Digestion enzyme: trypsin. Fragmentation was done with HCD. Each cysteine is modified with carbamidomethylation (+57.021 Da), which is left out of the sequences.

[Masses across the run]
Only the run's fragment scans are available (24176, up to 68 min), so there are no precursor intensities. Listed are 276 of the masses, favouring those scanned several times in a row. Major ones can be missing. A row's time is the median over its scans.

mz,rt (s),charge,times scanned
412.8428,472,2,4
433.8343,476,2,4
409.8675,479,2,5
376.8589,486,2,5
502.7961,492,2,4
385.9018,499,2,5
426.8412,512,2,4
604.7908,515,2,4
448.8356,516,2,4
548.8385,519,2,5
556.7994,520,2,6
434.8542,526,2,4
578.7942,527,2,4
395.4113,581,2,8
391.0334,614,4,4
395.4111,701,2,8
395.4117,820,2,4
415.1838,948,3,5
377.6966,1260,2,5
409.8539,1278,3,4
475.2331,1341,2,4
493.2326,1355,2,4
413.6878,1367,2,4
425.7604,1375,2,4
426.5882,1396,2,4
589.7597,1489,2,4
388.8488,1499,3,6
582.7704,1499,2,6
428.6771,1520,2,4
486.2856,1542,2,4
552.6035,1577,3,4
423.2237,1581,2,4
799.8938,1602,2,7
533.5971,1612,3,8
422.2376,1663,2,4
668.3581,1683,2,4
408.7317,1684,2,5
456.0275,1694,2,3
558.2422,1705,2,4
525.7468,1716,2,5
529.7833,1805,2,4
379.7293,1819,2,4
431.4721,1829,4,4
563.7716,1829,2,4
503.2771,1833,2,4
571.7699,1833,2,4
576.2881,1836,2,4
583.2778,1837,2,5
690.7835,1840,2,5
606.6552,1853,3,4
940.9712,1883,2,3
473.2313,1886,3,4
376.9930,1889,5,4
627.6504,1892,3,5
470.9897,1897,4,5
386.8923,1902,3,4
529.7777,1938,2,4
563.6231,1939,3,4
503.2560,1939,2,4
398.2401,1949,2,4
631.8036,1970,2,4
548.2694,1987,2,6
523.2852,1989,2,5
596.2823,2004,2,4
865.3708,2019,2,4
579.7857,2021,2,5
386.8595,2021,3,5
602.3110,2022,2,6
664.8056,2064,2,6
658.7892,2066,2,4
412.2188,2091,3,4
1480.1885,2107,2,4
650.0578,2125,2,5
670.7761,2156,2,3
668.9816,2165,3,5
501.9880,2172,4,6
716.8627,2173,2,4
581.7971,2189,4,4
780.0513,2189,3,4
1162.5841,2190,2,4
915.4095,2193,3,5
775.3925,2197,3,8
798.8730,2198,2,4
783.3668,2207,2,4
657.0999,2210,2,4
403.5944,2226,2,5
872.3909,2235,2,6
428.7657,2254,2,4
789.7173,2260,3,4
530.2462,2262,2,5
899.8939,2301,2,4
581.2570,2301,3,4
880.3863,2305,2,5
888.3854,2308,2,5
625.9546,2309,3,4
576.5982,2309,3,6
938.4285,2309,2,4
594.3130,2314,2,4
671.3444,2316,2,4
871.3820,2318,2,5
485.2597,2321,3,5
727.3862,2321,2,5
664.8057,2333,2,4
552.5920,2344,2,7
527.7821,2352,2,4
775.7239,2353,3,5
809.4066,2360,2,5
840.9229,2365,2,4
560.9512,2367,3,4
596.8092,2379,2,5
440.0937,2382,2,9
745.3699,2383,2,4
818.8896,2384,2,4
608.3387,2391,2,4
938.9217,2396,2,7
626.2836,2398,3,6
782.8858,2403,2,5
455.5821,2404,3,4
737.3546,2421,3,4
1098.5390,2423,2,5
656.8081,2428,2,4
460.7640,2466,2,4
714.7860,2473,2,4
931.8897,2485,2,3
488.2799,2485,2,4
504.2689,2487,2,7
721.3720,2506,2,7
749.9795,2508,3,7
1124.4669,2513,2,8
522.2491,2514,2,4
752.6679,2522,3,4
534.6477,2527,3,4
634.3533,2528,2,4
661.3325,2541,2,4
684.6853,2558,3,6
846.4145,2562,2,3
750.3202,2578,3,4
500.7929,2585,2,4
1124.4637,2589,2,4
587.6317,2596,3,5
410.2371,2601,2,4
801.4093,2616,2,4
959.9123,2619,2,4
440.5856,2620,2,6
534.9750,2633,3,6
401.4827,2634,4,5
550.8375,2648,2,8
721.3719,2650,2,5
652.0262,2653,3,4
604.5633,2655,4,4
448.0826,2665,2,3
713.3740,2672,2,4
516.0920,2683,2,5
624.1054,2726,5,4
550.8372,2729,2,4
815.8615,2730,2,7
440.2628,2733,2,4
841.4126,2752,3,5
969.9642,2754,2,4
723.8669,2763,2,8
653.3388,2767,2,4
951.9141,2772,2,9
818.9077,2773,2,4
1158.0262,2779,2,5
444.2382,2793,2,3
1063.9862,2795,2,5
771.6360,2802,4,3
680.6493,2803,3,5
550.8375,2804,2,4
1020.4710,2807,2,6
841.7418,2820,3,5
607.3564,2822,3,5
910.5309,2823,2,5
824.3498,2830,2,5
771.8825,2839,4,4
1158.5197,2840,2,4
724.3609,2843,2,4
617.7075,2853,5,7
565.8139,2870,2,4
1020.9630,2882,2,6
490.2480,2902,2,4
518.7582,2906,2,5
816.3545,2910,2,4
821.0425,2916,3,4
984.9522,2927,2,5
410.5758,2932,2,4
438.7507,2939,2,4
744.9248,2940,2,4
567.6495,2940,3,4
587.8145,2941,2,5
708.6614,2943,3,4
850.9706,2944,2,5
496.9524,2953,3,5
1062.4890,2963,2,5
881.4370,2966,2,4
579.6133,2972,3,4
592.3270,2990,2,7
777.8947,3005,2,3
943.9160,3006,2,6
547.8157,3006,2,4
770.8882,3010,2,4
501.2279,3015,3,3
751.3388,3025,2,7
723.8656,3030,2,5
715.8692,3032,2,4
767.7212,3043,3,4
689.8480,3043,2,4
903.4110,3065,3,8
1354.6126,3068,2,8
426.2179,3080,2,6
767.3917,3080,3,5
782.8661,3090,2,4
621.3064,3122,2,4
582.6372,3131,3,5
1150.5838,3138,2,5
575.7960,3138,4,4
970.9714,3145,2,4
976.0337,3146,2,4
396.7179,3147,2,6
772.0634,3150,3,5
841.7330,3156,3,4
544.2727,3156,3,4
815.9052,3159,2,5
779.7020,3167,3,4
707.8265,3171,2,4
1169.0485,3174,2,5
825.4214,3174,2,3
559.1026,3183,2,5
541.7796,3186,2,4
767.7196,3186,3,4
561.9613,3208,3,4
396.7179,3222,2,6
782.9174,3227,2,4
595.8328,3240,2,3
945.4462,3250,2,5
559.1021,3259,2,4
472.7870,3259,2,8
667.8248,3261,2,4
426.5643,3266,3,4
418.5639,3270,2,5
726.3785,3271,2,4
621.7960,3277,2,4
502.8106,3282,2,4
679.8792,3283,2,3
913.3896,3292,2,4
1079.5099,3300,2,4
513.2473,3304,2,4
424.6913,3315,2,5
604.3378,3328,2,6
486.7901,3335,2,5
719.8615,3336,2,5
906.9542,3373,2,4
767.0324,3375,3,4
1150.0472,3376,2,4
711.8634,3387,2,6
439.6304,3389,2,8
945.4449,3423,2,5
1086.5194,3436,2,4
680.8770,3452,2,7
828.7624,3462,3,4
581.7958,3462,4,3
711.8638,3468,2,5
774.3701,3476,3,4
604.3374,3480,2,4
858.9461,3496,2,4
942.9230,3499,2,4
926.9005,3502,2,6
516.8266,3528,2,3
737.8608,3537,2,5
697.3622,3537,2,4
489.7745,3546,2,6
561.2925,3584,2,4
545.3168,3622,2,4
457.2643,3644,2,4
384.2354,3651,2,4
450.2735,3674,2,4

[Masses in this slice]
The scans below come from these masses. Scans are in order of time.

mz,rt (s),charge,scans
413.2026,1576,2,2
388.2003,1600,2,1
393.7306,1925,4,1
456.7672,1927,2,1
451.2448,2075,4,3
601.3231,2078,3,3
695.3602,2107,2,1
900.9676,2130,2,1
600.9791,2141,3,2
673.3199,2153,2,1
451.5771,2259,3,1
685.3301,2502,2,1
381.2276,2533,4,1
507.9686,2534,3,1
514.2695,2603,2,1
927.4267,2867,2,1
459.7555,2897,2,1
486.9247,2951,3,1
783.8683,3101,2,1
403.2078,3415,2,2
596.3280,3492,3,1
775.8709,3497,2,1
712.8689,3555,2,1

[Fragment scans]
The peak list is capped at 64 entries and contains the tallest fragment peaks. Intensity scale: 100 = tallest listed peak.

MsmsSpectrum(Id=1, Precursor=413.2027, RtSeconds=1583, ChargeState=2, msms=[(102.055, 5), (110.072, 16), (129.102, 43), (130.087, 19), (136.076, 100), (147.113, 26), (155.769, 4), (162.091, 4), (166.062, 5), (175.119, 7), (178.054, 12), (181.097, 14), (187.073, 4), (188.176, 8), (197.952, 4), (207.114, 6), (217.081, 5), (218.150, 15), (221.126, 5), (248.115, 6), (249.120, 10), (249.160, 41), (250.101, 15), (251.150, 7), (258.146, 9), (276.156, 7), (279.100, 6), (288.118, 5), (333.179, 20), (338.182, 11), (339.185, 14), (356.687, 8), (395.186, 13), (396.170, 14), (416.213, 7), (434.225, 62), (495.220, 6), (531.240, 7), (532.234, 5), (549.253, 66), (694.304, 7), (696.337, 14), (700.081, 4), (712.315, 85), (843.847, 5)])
Candidate: IYDTGEK
How sure: 0.99
Labelled peaks:
102.055: imm(E)
129.102: y1-H2O
130.087: y1-NH3
136.076: imm(Y)
147.113: y1
187.073: int. GE
217.081: int. DT
249.160: a2
258.146: y2-H2O
276.156: y2
279.100: int. YD
288.118: int. TGE
333.179: y3
416.213: y4-H2O
434.225: y4
531.240: y5-H2O
549.253: y5
694.304: y6-H2O
712.315: y6

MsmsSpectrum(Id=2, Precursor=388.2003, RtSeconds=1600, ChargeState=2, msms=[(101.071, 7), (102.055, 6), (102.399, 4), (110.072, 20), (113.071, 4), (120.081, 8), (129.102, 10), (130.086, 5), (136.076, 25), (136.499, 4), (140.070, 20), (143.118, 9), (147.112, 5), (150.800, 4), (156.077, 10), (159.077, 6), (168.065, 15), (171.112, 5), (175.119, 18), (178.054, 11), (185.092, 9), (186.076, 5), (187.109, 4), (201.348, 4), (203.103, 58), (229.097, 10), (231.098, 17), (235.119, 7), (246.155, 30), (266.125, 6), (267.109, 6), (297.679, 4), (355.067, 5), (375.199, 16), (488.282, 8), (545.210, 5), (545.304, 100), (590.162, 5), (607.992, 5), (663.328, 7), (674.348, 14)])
Candidate: TEGIEAR
How sure: 0.99
Labelled peaks:
102.055: imm(E)
143.118: int. GI-CO
171.112: int. GI
175.119: y1
203.103: a2
231.098: b2
246.155: y2
375.199: y3
488.282: y4
545.304: y5
674.348: y6

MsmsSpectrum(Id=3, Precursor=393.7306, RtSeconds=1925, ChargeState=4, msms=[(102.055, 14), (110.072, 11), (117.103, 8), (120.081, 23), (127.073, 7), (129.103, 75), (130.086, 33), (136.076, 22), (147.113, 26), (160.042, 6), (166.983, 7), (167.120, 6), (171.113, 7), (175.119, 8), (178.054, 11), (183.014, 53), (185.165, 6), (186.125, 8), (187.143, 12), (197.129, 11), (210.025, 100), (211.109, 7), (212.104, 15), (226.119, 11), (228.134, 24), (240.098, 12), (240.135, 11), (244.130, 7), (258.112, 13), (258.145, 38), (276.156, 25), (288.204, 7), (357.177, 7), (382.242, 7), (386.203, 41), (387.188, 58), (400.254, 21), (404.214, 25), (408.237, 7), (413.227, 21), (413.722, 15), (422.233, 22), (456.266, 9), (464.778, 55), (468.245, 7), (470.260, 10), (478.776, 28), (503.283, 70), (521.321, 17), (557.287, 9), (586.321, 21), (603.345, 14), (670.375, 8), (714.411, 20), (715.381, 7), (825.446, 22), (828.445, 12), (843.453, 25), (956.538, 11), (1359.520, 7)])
Candidate: KGTLADKEIIVQEK
How sure: 0.99
Labelled peaks:
102.055: imm(E)
129.103: y1-H2O
130.086: y1-NH3
147.113: y1
186.125: b2
228.134: int. VQ
244.130: int. DK
258.145: y2-H2O
276.156: y2
357.177: int. VQE
382.242: b4-H2O
386.203: y3-H2O
387.188: y3-NH3
400.254: b4
404.214: y3
413.227: b8-H2O(2+)
413.722: b8-NH3(2+)
422.233: b8(2+)
470.260: b9-NH3(2+)
478.776: b9(2+)
503.283: y4
586.321: b6
714.411: b7
825.446: b8-H2O
843.453: b8
956.538: b9

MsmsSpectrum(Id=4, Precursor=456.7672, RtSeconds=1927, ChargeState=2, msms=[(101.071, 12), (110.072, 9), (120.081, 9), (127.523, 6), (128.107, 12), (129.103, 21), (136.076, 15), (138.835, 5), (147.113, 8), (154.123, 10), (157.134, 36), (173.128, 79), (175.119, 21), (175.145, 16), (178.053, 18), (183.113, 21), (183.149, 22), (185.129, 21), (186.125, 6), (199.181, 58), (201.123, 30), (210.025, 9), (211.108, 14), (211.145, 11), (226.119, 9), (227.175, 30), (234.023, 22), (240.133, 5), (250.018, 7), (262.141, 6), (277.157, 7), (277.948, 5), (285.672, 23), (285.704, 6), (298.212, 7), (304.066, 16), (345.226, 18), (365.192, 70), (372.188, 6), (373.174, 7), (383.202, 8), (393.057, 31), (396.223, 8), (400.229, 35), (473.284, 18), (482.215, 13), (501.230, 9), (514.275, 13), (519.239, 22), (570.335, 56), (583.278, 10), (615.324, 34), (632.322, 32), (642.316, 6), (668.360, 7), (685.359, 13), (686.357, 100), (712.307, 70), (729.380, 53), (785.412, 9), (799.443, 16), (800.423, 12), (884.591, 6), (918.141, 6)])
Candidate: LLATNPAGR
How sure: 0.99
Labelled peaks:
175.119: y1
199.181: a2
226.119: int. PAG
227.175: b2
298.212: b3
383.202: y4-NH3
400.229: y4
514.275: y5
615.324: y6
686.357: y7
799.443: y8
Likely also present: EVDPQGLR (2+, m/z 457.24): y3 345.226, y4 473.284, y5 570.335, y6 685.359

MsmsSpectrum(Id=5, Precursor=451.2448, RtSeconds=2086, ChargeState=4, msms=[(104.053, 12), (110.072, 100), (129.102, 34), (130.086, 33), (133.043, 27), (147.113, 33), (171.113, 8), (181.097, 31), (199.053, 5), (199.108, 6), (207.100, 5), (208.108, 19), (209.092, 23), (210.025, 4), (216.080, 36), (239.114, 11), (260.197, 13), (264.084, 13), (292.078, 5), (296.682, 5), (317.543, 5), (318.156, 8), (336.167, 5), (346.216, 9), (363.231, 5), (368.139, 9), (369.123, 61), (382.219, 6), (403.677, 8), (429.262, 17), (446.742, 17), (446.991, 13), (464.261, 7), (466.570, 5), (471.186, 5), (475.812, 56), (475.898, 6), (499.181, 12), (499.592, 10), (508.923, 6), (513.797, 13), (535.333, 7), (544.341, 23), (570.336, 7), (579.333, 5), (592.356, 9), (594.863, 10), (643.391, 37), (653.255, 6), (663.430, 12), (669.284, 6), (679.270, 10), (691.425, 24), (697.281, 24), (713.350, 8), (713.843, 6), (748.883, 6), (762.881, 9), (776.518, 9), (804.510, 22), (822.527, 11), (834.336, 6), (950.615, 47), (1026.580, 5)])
Candidate: QPCMPTHPQRPLVLK
How sure: 0.90
Labelled peaks:
104.053: imm(M)
110.072: imm(H)
129.102: y1-H2O
130.086: y1-NH3
133.043: imm(C(cam))
147.113: y1
171.113: int. PT-CO
181.097: int. PT-H2O
199.108: int. PT
208.108: b2-H2O
209.092: b2-NH3
239.114: int. TH
260.197: y2
264.084: int. CM-CO
292.078: int. CM
317.543: y8(3+)
318.156: int. PTH-H2O
336.167: int. PTH
363.231: y9(3+)
368.139: b3-H2O
369.123: b3-NH3
382.219: int. PQR
429.262: y11(3+)
446.742: parent-H2O(4+)
446.991: parent-NH3(4+)
475.812: y8(2+)
499.181: b4-H2O
544.341: y9(2+)
592.356: int. PQRPL
594.863: y10(2+)
643.391: y11(2+)
691.425: int. PQRPLV
697.281: b6-H2O
713.350: b12-H2O(2+)
713.843: b12-NH3(2+)
762.881: b13-H2O(2+)
834.336: b7-H2O
950.615: y8

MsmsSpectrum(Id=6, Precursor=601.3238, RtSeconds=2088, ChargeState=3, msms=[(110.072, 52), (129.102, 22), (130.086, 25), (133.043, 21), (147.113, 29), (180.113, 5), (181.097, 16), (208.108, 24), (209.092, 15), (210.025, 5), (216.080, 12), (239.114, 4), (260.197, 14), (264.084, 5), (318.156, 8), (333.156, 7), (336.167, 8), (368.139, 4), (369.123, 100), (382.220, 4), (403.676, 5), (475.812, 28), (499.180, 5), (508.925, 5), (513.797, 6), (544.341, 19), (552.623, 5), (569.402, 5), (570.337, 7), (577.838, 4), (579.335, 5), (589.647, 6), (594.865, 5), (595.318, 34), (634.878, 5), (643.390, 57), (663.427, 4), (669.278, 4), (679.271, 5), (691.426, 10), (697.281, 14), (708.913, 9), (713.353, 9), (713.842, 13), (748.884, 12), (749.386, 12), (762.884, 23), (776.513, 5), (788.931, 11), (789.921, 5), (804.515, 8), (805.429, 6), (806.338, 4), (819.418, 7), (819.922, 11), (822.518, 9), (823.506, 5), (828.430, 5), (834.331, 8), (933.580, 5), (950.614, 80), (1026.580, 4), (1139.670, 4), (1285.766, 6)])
Same neutral mass as scan 5, at another charge and at about the same time. Recurring here: that scan's y1, y2, y8, y8(2+), y9(2+), y10(2+) and y11(2+).
Candidate: QPCMPTHPQRPLVLK
How sure: 0.99
Labelled peaks:
110.072: imm(H)
129.102: y1-H2O
130.086: y1-NH3
133.043: imm(C(cam))
147.113: y1
208.108: b2-H2O
209.092: b2-NH3
239.114: int. TH
260.197: y2
318.156: int. PTH-H2O
336.167: int. PTH
368.139: b3-H2O
369.123: b3-NH3
382.220: int. PQR
475.812: y8(2+)
499.180: b4-H2O
544.341: y9(2+)
569.402: y5
594.865: y10(2+)
595.318: parent-H2O(3+)
634.878: y11-NH3(2+)
643.390: y11(2+)
691.426: int. PQRPLV
697.281: b6-H2O
708.913: y12(2+)
713.353: b12-H2O(2+)
713.842: b12-NH3(2+)
762.884: b13-H2O(2+)
788.931: y13(2+)
819.418: b14-H2O(2+)
819.922: b14-NH3(2+)
828.430: b14(2+)
933.580: y8-NH3
950.614: y8
1285.766: y11

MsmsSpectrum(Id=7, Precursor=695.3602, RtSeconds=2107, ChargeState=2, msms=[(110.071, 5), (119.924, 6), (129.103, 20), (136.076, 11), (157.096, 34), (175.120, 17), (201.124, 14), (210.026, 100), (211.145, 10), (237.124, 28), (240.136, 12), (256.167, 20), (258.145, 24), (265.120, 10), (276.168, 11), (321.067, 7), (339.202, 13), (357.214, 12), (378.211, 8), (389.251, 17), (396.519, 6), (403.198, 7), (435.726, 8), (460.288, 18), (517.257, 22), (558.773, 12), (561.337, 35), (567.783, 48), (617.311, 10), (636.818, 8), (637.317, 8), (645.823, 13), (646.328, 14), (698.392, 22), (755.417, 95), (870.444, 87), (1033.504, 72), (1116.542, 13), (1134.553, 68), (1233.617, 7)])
Candidate: VGVTYDGHTALTR
How sure: 0.99
Labelled peaks:
110.071: imm(H)
129.103: a2
136.076: imm(Y)
157.096: b2
175.120: y1
201.124: int. VT
237.124: int. TY-CO
240.136: int. GVT-H2O
256.167: b3
258.145: int. GVT
265.120: int. TY
276.168: y2
339.202: b4-H2O
357.214: b4
378.211: y7(2+)
389.251: y3
435.726: y8(2+)
460.288: y4
517.257: y9(2+)
558.773: y10-H2O(2+)
561.337: y5
567.783: y10(2+)
617.311: y11(2+)
636.818: y12-H2O(2+)
637.317: y12-NH3(2+)
645.823: y12(2+)
646.328: y12(2+) isotope
698.392: y6
755.417: y7
870.444: y8
1033.504: y9
1116.542: y10-H2O
1134.553: y10
1233.617: y11

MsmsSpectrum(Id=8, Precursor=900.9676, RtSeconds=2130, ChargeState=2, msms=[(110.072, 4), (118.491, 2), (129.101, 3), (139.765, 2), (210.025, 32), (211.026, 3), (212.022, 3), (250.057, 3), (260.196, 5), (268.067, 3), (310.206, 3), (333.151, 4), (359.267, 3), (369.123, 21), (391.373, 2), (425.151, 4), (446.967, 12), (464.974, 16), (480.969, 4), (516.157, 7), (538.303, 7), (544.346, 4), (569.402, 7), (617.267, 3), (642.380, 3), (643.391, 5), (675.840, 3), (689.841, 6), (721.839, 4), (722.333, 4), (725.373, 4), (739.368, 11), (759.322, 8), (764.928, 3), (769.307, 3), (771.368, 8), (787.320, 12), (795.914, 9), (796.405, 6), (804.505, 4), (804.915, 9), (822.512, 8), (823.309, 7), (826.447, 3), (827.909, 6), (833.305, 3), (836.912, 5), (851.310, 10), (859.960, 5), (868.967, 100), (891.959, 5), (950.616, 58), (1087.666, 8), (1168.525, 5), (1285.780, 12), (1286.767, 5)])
Compared with scan 6, this peptide measures about 1.03 Da lighter. The peaks in common include scan 6's y2, y5, y8, y9(2+), y11 and y11(2+). Moved by the same mass, divided by the ion's charge: scan 6's b14(2+) to 827.909.
Candidate: (-17.03)-QPCM(+15.99)PTHPQRPLVLK
How sure: 0.99
Labelled peaks:
110.072: imm(H)
129.101: y1-H2O
260.196: y2
359.267: y3
369.123: b3
516.157: b4
544.346: y9(2+)
569.402: y5
643.391: y11(2+)
721.839: b12(2+)
771.368: b13(2+)
787.320: b7-CH4SO
827.909: b14(2+)
833.305: b7-H2O
851.310: b7
868.967: parent-CH4SO(2+)
891.959: parent-H2O(2+)
950.616: y8
1087.666: y9
1168.525: b10-CH4SO
1285.780: y11

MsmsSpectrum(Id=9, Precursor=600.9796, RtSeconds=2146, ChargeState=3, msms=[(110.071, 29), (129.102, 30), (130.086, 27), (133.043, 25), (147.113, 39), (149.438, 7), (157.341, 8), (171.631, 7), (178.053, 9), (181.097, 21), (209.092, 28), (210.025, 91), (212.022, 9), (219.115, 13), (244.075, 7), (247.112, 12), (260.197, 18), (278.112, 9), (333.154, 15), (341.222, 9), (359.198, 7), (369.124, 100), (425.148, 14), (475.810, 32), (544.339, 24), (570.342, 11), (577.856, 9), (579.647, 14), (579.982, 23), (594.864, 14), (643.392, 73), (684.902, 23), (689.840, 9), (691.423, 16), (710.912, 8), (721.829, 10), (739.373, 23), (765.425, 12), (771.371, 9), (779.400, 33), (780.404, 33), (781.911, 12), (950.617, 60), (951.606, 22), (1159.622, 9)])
Same neutral mass as scan 8, at another charge and at about the same time. Shared peaks include scan 8's b3, b13(2+), y2, y8, y9(2+) and y11(2+).
Candidate: (-17.03)-QPCM(+15.99)PTHPQRPLVLK
How sure: 0.99
Labelled peaks:
110.071: imm(H)
129.102: y1-H2O
130.086: y1-NH3
133.043: imm(C(cam))
147.113: y1
181.097: a2
209.092: b2
260.197: y2
369.124: b3
475.810: y8(2+)
544.339: y9(2+)
579.647: parent-CH4SO(3+)
579.982: parent-CH4SO(3+) isotope
594.864: y10(2+)
643.392: y11(2+)
691.423: int. PQRPLV
771.371: b13(2+)
950.617: y8

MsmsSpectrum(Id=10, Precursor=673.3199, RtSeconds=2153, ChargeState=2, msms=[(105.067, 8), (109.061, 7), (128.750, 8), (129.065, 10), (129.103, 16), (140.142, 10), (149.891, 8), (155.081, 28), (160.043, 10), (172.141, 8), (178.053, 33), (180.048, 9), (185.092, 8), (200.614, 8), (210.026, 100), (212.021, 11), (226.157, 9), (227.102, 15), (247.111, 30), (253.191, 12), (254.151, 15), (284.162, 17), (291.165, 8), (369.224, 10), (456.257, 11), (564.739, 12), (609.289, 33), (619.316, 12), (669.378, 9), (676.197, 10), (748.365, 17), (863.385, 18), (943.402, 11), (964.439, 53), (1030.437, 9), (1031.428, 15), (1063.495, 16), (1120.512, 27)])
Candidate: GAPGVTDEYSPPR
How sure: 0.99
Labelled peaks:
129.065: b2
254.151: int. PGV
369.224: y3
456.257: y4
609.289: y11(2+)
619.316: y5
748.365: y6
863.385: y7
964.439: y8
1063.495: y9
1120.512: y10

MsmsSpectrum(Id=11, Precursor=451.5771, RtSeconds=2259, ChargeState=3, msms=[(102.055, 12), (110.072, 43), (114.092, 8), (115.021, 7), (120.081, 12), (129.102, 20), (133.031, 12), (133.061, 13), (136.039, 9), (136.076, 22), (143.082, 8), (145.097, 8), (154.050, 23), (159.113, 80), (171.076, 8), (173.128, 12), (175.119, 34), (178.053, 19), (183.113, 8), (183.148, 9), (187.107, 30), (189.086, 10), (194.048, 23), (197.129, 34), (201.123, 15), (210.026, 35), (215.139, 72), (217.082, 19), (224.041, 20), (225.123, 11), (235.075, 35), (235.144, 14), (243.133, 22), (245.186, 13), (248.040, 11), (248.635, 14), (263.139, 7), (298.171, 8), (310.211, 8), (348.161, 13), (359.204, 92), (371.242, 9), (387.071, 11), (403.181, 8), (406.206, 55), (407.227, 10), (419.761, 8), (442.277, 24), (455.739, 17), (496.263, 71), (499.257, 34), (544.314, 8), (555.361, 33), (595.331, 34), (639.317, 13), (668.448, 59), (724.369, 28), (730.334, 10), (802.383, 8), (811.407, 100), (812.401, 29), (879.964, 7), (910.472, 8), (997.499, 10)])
Candidate: ELISVSEVHPSR
How sure: 0.99
Labelled peaks:
102.055: a1
110.072: imm(H)
159.113: int. SV-CO
173.128: int. IS-CO
175.119: y1
183.113: int. IS-H2O
187.107: int. SV
189.086: int. SE-CO
201.123: int. IS
215.139: a2
217.082: int. SE
225.123: b2-H2O
243.133: b2
248.635: y4(2+)
298.171: y5(2+)
359.204: y3
403.181: int. SVSE
406.206: y7(2+)
455.739: y8(2+)
496.263: y4
499.257: y9(2+)
595.331: y5
724.369: y6
811.407: y7
910.472: y8
997.499: y9

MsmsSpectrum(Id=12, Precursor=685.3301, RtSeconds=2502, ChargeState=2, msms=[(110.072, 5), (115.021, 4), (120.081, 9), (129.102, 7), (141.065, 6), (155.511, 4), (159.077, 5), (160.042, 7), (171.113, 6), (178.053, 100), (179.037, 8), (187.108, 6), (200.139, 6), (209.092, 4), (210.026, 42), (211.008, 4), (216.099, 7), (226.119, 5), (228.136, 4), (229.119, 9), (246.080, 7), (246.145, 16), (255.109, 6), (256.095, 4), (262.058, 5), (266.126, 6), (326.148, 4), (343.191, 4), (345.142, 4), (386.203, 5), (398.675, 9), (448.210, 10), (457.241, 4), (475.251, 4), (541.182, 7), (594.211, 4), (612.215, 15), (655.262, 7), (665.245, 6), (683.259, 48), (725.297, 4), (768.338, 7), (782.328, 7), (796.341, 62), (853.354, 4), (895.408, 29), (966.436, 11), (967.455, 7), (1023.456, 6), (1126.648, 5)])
Candidate: AGHCDAAIVAGTNL
How sure: 0.99
Labelled peaks:
110.072: imm(H)
141.065: int. GT-H2O
159.077: int. GT
171.113: int. VA
216.099: int. TN
228.136: y2-H2O
229.119: y2-NH3
246.145: y2
266.126: b3
386.203: y4-H2O
398.675: b8(2+)
448.210: b9(2+)
457.241: y5-H2O
475.251: y5
541.182: b5
594.211: b6-H2O
612.215: b6
655.262: a7
665.245: b7-H2O
683.259: b7
796.341: b8
895.408: b9
966.436: b10
1023.456: b11

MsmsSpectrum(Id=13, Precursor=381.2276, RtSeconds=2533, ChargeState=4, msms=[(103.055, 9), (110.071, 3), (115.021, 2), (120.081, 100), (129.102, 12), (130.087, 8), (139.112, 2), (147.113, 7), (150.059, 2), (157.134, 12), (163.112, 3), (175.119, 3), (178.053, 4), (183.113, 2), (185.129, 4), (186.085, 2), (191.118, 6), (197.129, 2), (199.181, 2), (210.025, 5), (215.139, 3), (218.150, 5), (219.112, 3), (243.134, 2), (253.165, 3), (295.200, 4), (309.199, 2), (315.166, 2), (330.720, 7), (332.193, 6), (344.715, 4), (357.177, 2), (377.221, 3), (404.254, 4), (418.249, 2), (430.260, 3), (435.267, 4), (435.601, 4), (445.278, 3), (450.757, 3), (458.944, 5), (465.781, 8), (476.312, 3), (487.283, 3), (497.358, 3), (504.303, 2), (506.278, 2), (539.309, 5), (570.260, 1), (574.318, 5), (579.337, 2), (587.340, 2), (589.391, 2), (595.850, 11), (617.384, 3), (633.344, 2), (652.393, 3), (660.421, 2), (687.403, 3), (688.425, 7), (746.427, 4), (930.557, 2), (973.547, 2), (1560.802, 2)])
Candidate: FALLRPHLEINAK
How sure: 0.99
Labelled peaks:
110.071: imm(H)
120.081: imm(F)
129.102: y1-H2O
130.087: y1-NH3
147.113: y1
157.134: int. AL-CO
185.129: int. AL
186.085: int. NA
191.118: a2
215.139: int. LE-CO
218.150: y2
219.112: b2
243.134: int. LE
315.166: y3-NH3
332.193: b3
357.177: int. EIN
418.249: b7(2+)
435.267: y11(3+)
435.601: y11(3+) isotope
445.278: b4
458.944: y12(3+)
465.781: b8-H2O(2+)
504.303: int. LRPH
539.309: b9(2+)
574.318: y5
587.340: b10-NH3(2+)
595.850: b10(2+)
652.393: y11(2+)
687.403: y6
930.557: b8-H2O

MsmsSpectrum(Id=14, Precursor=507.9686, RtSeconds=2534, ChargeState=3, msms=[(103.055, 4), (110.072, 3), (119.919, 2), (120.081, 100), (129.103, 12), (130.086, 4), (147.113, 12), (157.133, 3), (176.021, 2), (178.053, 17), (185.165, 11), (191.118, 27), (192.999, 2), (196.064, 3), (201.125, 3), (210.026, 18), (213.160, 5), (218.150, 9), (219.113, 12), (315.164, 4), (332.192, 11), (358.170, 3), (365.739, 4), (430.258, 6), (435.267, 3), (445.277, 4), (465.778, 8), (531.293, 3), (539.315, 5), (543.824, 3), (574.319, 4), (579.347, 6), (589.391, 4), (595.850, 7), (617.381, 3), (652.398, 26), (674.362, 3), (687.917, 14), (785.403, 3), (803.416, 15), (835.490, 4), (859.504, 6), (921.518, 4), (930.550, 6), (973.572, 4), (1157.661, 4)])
The same neutral mass as scan 13, in a different charge state and at about the same time. Shared peaks include scan 13's b4, b9(2+), b10(2+), y1, y2, y5, y11(2+) and y11(3+).
Candidate: FALLRPHLEINAK
How sure: 0.99
Labelled peaks:
110.072: imm(H)
120.081: imm(F)
129.103: y1-H2O
130.086: y1-NH3
147.113: y1
191.118: a2
201.125: y2-NH3
218.150: y2
219.113: b2
315.164: y3-NH3
332.192: b3
435.267: y11(3+)
445.277: b4
539.315: b9(2+)
574.319: y5
595.850: b10(2+)
652.398: y11(2+)
687.917: y12(2+)
835.490: b7
921.518: y8

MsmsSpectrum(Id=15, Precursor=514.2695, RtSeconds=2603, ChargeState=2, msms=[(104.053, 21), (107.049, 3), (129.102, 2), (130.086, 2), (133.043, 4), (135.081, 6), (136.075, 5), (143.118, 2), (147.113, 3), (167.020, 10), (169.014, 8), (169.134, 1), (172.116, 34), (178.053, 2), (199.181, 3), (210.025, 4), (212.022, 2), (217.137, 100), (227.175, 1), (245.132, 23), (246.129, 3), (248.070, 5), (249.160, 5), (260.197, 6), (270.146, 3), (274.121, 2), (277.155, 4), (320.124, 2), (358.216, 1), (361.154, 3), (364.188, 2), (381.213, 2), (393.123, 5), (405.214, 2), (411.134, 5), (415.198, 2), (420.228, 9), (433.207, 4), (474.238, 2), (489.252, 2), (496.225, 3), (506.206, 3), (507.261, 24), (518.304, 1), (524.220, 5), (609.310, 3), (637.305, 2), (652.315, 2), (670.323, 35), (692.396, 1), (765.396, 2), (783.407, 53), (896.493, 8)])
Candidate: MIIYSCLK
How sure: 0.99
Labelled peaks:
104.053: imm(M)
129.102: y1-H2O
130.086: y1-NH3
133.043: imm(C(cam))
136.075: imm(Y)
147.113: y1
199.181: int. II-CO
217.137: a2
227.175: int. II
245.132: b2
246.129: int. CL-CO
248.070: int. SC
249.160: int. IY-CO
260.197: y2
274.121: int. CL
277.155: int. IY
358.216: b3
361.154: int. SCL
364.188: int. IYS
393.123: int. YSC-H2O
411.134: int. YSC
420.228: y3
489.252: y4-H2O
507.261: y4
524.220: int. IYSC
652.315: y5-H2O
670.323: y5
765.396: y6-H2O
783.407: y6
896.493: y7

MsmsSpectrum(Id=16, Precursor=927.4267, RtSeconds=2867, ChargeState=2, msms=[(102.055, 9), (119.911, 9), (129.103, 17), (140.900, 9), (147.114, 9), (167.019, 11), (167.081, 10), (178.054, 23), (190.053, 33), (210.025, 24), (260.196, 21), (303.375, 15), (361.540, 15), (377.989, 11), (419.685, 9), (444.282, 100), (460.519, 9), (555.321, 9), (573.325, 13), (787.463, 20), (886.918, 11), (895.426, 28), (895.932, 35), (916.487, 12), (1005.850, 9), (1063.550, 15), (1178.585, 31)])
Candidate: (+42.01)-M(+15.99)EDNKDFETLEPSLK
How sure: 0.99
Labelled peaks:
102.055: imm(E)
129.103: y1-H2O
147.114: y1
190.053: b1
260.196: y2
444.282: y4
555.321: y5-H2O
573.325: y5
787.463: y7
895.426: parent-CH4SO(2+)
895.932: parent-CH4SO(2+) isotope
916.487: y8
1063.550: y9
1178.585: y10

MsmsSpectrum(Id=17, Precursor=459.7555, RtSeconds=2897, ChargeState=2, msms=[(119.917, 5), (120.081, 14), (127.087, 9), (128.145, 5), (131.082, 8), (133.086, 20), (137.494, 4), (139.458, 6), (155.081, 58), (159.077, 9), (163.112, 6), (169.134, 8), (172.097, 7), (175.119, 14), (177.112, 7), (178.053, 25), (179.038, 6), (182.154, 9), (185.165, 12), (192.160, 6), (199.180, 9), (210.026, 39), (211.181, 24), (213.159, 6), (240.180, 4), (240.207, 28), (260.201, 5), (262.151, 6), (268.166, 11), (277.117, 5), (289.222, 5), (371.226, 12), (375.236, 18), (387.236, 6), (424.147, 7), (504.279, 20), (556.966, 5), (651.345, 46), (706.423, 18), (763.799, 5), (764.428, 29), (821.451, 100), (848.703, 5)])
Candidate: PGLFELSR
How sure: 0.99
Labelled peaks:
120.081: imm(F)
127.087: a2
155.081: b2
175.119: y1
262.151: y2
268.166: b3
277.117: int. FE
375.236: y3
504.279: y4
651.345: y5
764.428: y6
821.451: y7

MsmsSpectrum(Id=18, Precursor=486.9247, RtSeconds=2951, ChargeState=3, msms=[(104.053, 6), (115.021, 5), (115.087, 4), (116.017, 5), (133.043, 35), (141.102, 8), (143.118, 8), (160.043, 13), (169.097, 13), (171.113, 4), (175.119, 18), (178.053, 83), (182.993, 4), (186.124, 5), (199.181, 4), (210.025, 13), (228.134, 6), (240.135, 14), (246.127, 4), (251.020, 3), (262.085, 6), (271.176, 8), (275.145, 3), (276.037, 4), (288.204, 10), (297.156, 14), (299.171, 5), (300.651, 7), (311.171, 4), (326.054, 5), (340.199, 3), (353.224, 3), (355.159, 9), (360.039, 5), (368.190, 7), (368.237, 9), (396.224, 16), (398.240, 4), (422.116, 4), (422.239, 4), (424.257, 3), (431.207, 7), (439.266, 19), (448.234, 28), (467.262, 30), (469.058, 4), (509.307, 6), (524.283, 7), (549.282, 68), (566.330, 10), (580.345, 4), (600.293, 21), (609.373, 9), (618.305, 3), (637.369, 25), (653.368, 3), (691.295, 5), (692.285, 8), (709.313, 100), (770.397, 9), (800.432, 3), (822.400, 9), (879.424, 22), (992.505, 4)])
Candidate: APAAGVLGLCTCLR
How sure: 0.99
Labelled peaks:
133.043: imm(C(cam))
141.102: a2
143.118: int. LG-CO
169.097: b2
171.113: int. LG
175.119: y1
228.134: int. AGV
240.135: b3
262.085: int. CT
271.176: y2-NH3
275.145: y4(2+)
288.204: y2
297.156: int. PAAG
299.171: int. AAGV
311.171: b4
340.199: a5
355.159: y5(2+)
368.190: b5
396.224: int. PAAGV
422.116: int. CTC
431.207: y3-NH3
439.266: a6
448.234: y3
467.262: b6
509.307: int. PAAGVL
549.282: y4
580.345: b7
609.373: a8
637.369: b8
691.295: y5-H2O
692.285: y5-NH3
709.313: y5
822.400: y6
879.424: y7
992.505: y8

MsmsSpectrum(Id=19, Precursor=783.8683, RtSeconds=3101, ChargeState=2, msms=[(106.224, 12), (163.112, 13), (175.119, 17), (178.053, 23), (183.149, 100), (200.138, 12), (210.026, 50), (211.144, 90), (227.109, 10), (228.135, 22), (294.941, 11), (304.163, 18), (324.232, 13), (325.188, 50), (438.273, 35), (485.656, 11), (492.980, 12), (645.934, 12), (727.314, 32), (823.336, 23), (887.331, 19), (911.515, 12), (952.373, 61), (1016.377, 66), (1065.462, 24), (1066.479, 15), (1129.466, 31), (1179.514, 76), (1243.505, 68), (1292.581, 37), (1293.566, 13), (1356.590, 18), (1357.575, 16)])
Candidate: LPINIECFM(+15.99)EER
How sure: 0.75
Also possible: LPLNIECFM(+15.99)EER (0.25)
The sequence fits with Ile and with Leu.
Labelled peaks (best match):
175.119: y1
183.149: a2
200.138: int. IN-CO
211.144: b2
228.135: int. IN
304.163: y2
324.232: b3
325.188: int. PIN
438.273: b4
727.314: y5
823.336: y6-CH4SO
887.331: y6
1016.377: y7
1065.462: y8-CH4SO
1129.466: y8
1179.514: y9-CH4SO
1243.505: y9
1356.590: y10

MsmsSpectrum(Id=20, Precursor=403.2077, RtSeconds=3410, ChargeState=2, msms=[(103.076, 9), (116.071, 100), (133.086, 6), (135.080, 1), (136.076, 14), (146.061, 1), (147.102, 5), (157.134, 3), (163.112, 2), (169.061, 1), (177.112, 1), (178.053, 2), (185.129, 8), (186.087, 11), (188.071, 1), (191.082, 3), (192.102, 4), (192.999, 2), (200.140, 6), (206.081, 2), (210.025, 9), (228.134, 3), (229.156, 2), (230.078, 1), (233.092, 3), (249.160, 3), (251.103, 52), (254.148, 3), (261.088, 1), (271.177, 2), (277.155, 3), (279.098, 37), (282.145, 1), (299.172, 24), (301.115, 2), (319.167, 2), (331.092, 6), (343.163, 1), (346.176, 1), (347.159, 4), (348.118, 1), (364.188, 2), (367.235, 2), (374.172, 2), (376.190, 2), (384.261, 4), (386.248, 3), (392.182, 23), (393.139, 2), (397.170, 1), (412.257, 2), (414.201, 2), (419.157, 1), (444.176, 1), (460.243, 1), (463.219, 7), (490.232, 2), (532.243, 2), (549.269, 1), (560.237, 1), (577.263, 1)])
Candidate: DYLANIP
How sure: 0.95
Labelled peaks:
116.071: y1
136.076: imm(Y)
157.134: int. LA-CO
185.129: int. LA
186.087: int. AN
200.140: int. NI-CO
228.134: int. NI
229.156: y2
249.160: int. YL-CO
251.103: a2
261.088: b2-H2O
277.155: int. YL
279.098: b2
299.172: int. LAN
364.188: a3
374.172: b3-H2O
392.182: b3
412.257: int. LANI
463.219: b4
549.269: a5
560.237: b5-NH3
577.263: b5

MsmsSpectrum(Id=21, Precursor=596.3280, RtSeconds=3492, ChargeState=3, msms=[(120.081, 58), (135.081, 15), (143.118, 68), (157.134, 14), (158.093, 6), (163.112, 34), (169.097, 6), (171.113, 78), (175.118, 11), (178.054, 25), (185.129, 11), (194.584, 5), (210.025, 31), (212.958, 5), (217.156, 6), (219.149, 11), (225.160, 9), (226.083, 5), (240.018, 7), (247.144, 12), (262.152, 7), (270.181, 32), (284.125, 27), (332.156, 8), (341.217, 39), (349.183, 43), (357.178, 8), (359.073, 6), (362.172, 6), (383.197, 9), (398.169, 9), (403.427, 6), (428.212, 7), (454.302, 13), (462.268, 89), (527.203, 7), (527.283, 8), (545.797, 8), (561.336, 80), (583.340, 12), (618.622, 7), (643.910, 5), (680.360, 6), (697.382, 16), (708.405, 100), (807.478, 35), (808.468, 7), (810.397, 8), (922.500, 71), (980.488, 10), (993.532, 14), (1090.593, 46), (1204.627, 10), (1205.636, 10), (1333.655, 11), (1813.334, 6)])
Candidate: AVVAIENPADVFVISSR
How sure: 0.99
Labelled peaks:
120.081: imm(F)
143.118: a2
157.134: int. AI-CO
158.093: y1-NH3
169.097: int. PA
171.113: b2
175.118: y1
185.129: int. AI
219.149: int. VF-CO
247.144: int. VF
262.152: y2
270.181: b3
284.125: int. PAD
332.156: y3-NH3
341.217: b4
349.183: y3
357.178: int. IEN
362.172: int. DVF
398.169: int. NPAD
428.212: int. AIEN
454.302: b5
462.268: y4
545.797: y10(2+)
561.336: y5
583.340: b6
680.360: b7-NH3
697.382: b7
708.405: y6
807.478: y7
922.500: y8
980.488: b10
993.532: y9
1090.593: y10
1204.627: y11
1205.636: y11 isotope
1333.655: y12

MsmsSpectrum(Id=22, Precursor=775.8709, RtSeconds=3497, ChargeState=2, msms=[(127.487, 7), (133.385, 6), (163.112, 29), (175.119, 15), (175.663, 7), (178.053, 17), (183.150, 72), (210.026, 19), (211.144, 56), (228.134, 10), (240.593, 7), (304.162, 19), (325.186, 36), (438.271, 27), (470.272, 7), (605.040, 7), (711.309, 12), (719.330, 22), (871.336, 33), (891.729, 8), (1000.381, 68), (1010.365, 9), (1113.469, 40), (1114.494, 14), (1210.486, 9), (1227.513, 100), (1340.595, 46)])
Candidate: LPINIECFMEER
How sure: 0.75
Also possible: LPLNIECFMEER (0.25)
The sequence fits with Ile and with Leu.
Labelled peaks (best match):
175.119: y1
183.150: a2
211.144: b2
228.134: int. IN
304.162: y2
325.186: int. PIN
438.271: b4
711.309: y5
719.330: y11(2+)
871.336: y6
1000.381: y7
1113.469: y8
1210.486: y9-NH3
1227.513: y9
1340.595: y10

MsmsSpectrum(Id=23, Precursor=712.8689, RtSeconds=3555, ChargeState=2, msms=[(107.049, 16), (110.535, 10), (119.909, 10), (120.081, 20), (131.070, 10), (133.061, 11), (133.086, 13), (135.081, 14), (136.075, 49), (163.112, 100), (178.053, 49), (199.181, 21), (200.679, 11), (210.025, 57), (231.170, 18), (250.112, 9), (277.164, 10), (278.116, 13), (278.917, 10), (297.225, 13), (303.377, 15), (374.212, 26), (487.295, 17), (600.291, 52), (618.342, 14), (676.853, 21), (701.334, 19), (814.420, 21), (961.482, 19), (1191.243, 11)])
Candidate: LIM(+15.99)LMNANYNVI
How sure: 0.90
Labelled peaks:
136.075: imm(Y)
199.181: a2
231.170: y2
374.212: b3
487.295: b4
618.342: b5

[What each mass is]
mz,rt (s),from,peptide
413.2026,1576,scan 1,IYDTGEK
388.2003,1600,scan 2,TEGIEAR
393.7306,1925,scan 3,KGTLADKEIIVQEK
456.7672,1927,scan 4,LLATNPAGR
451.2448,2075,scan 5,QPCMPTHPQRPLVLK
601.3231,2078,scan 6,QPCMPTHPQRPLVLK
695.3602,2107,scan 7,VGVTYDGHTALTR
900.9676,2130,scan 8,(-17.03)-QPCM(+15.99)PTHPQRPLVLK
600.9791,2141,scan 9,(-17.03)-QPCM(+15.99)PTHPQRPLVLK
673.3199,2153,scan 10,GAPGVTDEYSPPR
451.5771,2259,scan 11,ELISVSEVHPSR
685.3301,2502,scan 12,AGHCDAAIVAGTNL
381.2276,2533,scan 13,FALLRPHLEINAK
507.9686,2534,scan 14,FALLRPHLEINAK
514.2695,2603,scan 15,MIIYSCLK
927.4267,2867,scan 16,(+42.01)-M(+15.99)EDNKDFETLEPSLK
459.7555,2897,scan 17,PGLFELSR
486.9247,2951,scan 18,APAAGVLGLCTCLR
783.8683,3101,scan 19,LPINIECFM(+15.99)EER (I or L uncertain)
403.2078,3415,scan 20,DYLANIP
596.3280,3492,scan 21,AVVAIENPADVFVISSR
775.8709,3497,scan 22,LPINIECFMEER (I or L uncertain)
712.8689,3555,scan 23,LIM(+15.99)LMNANYNVI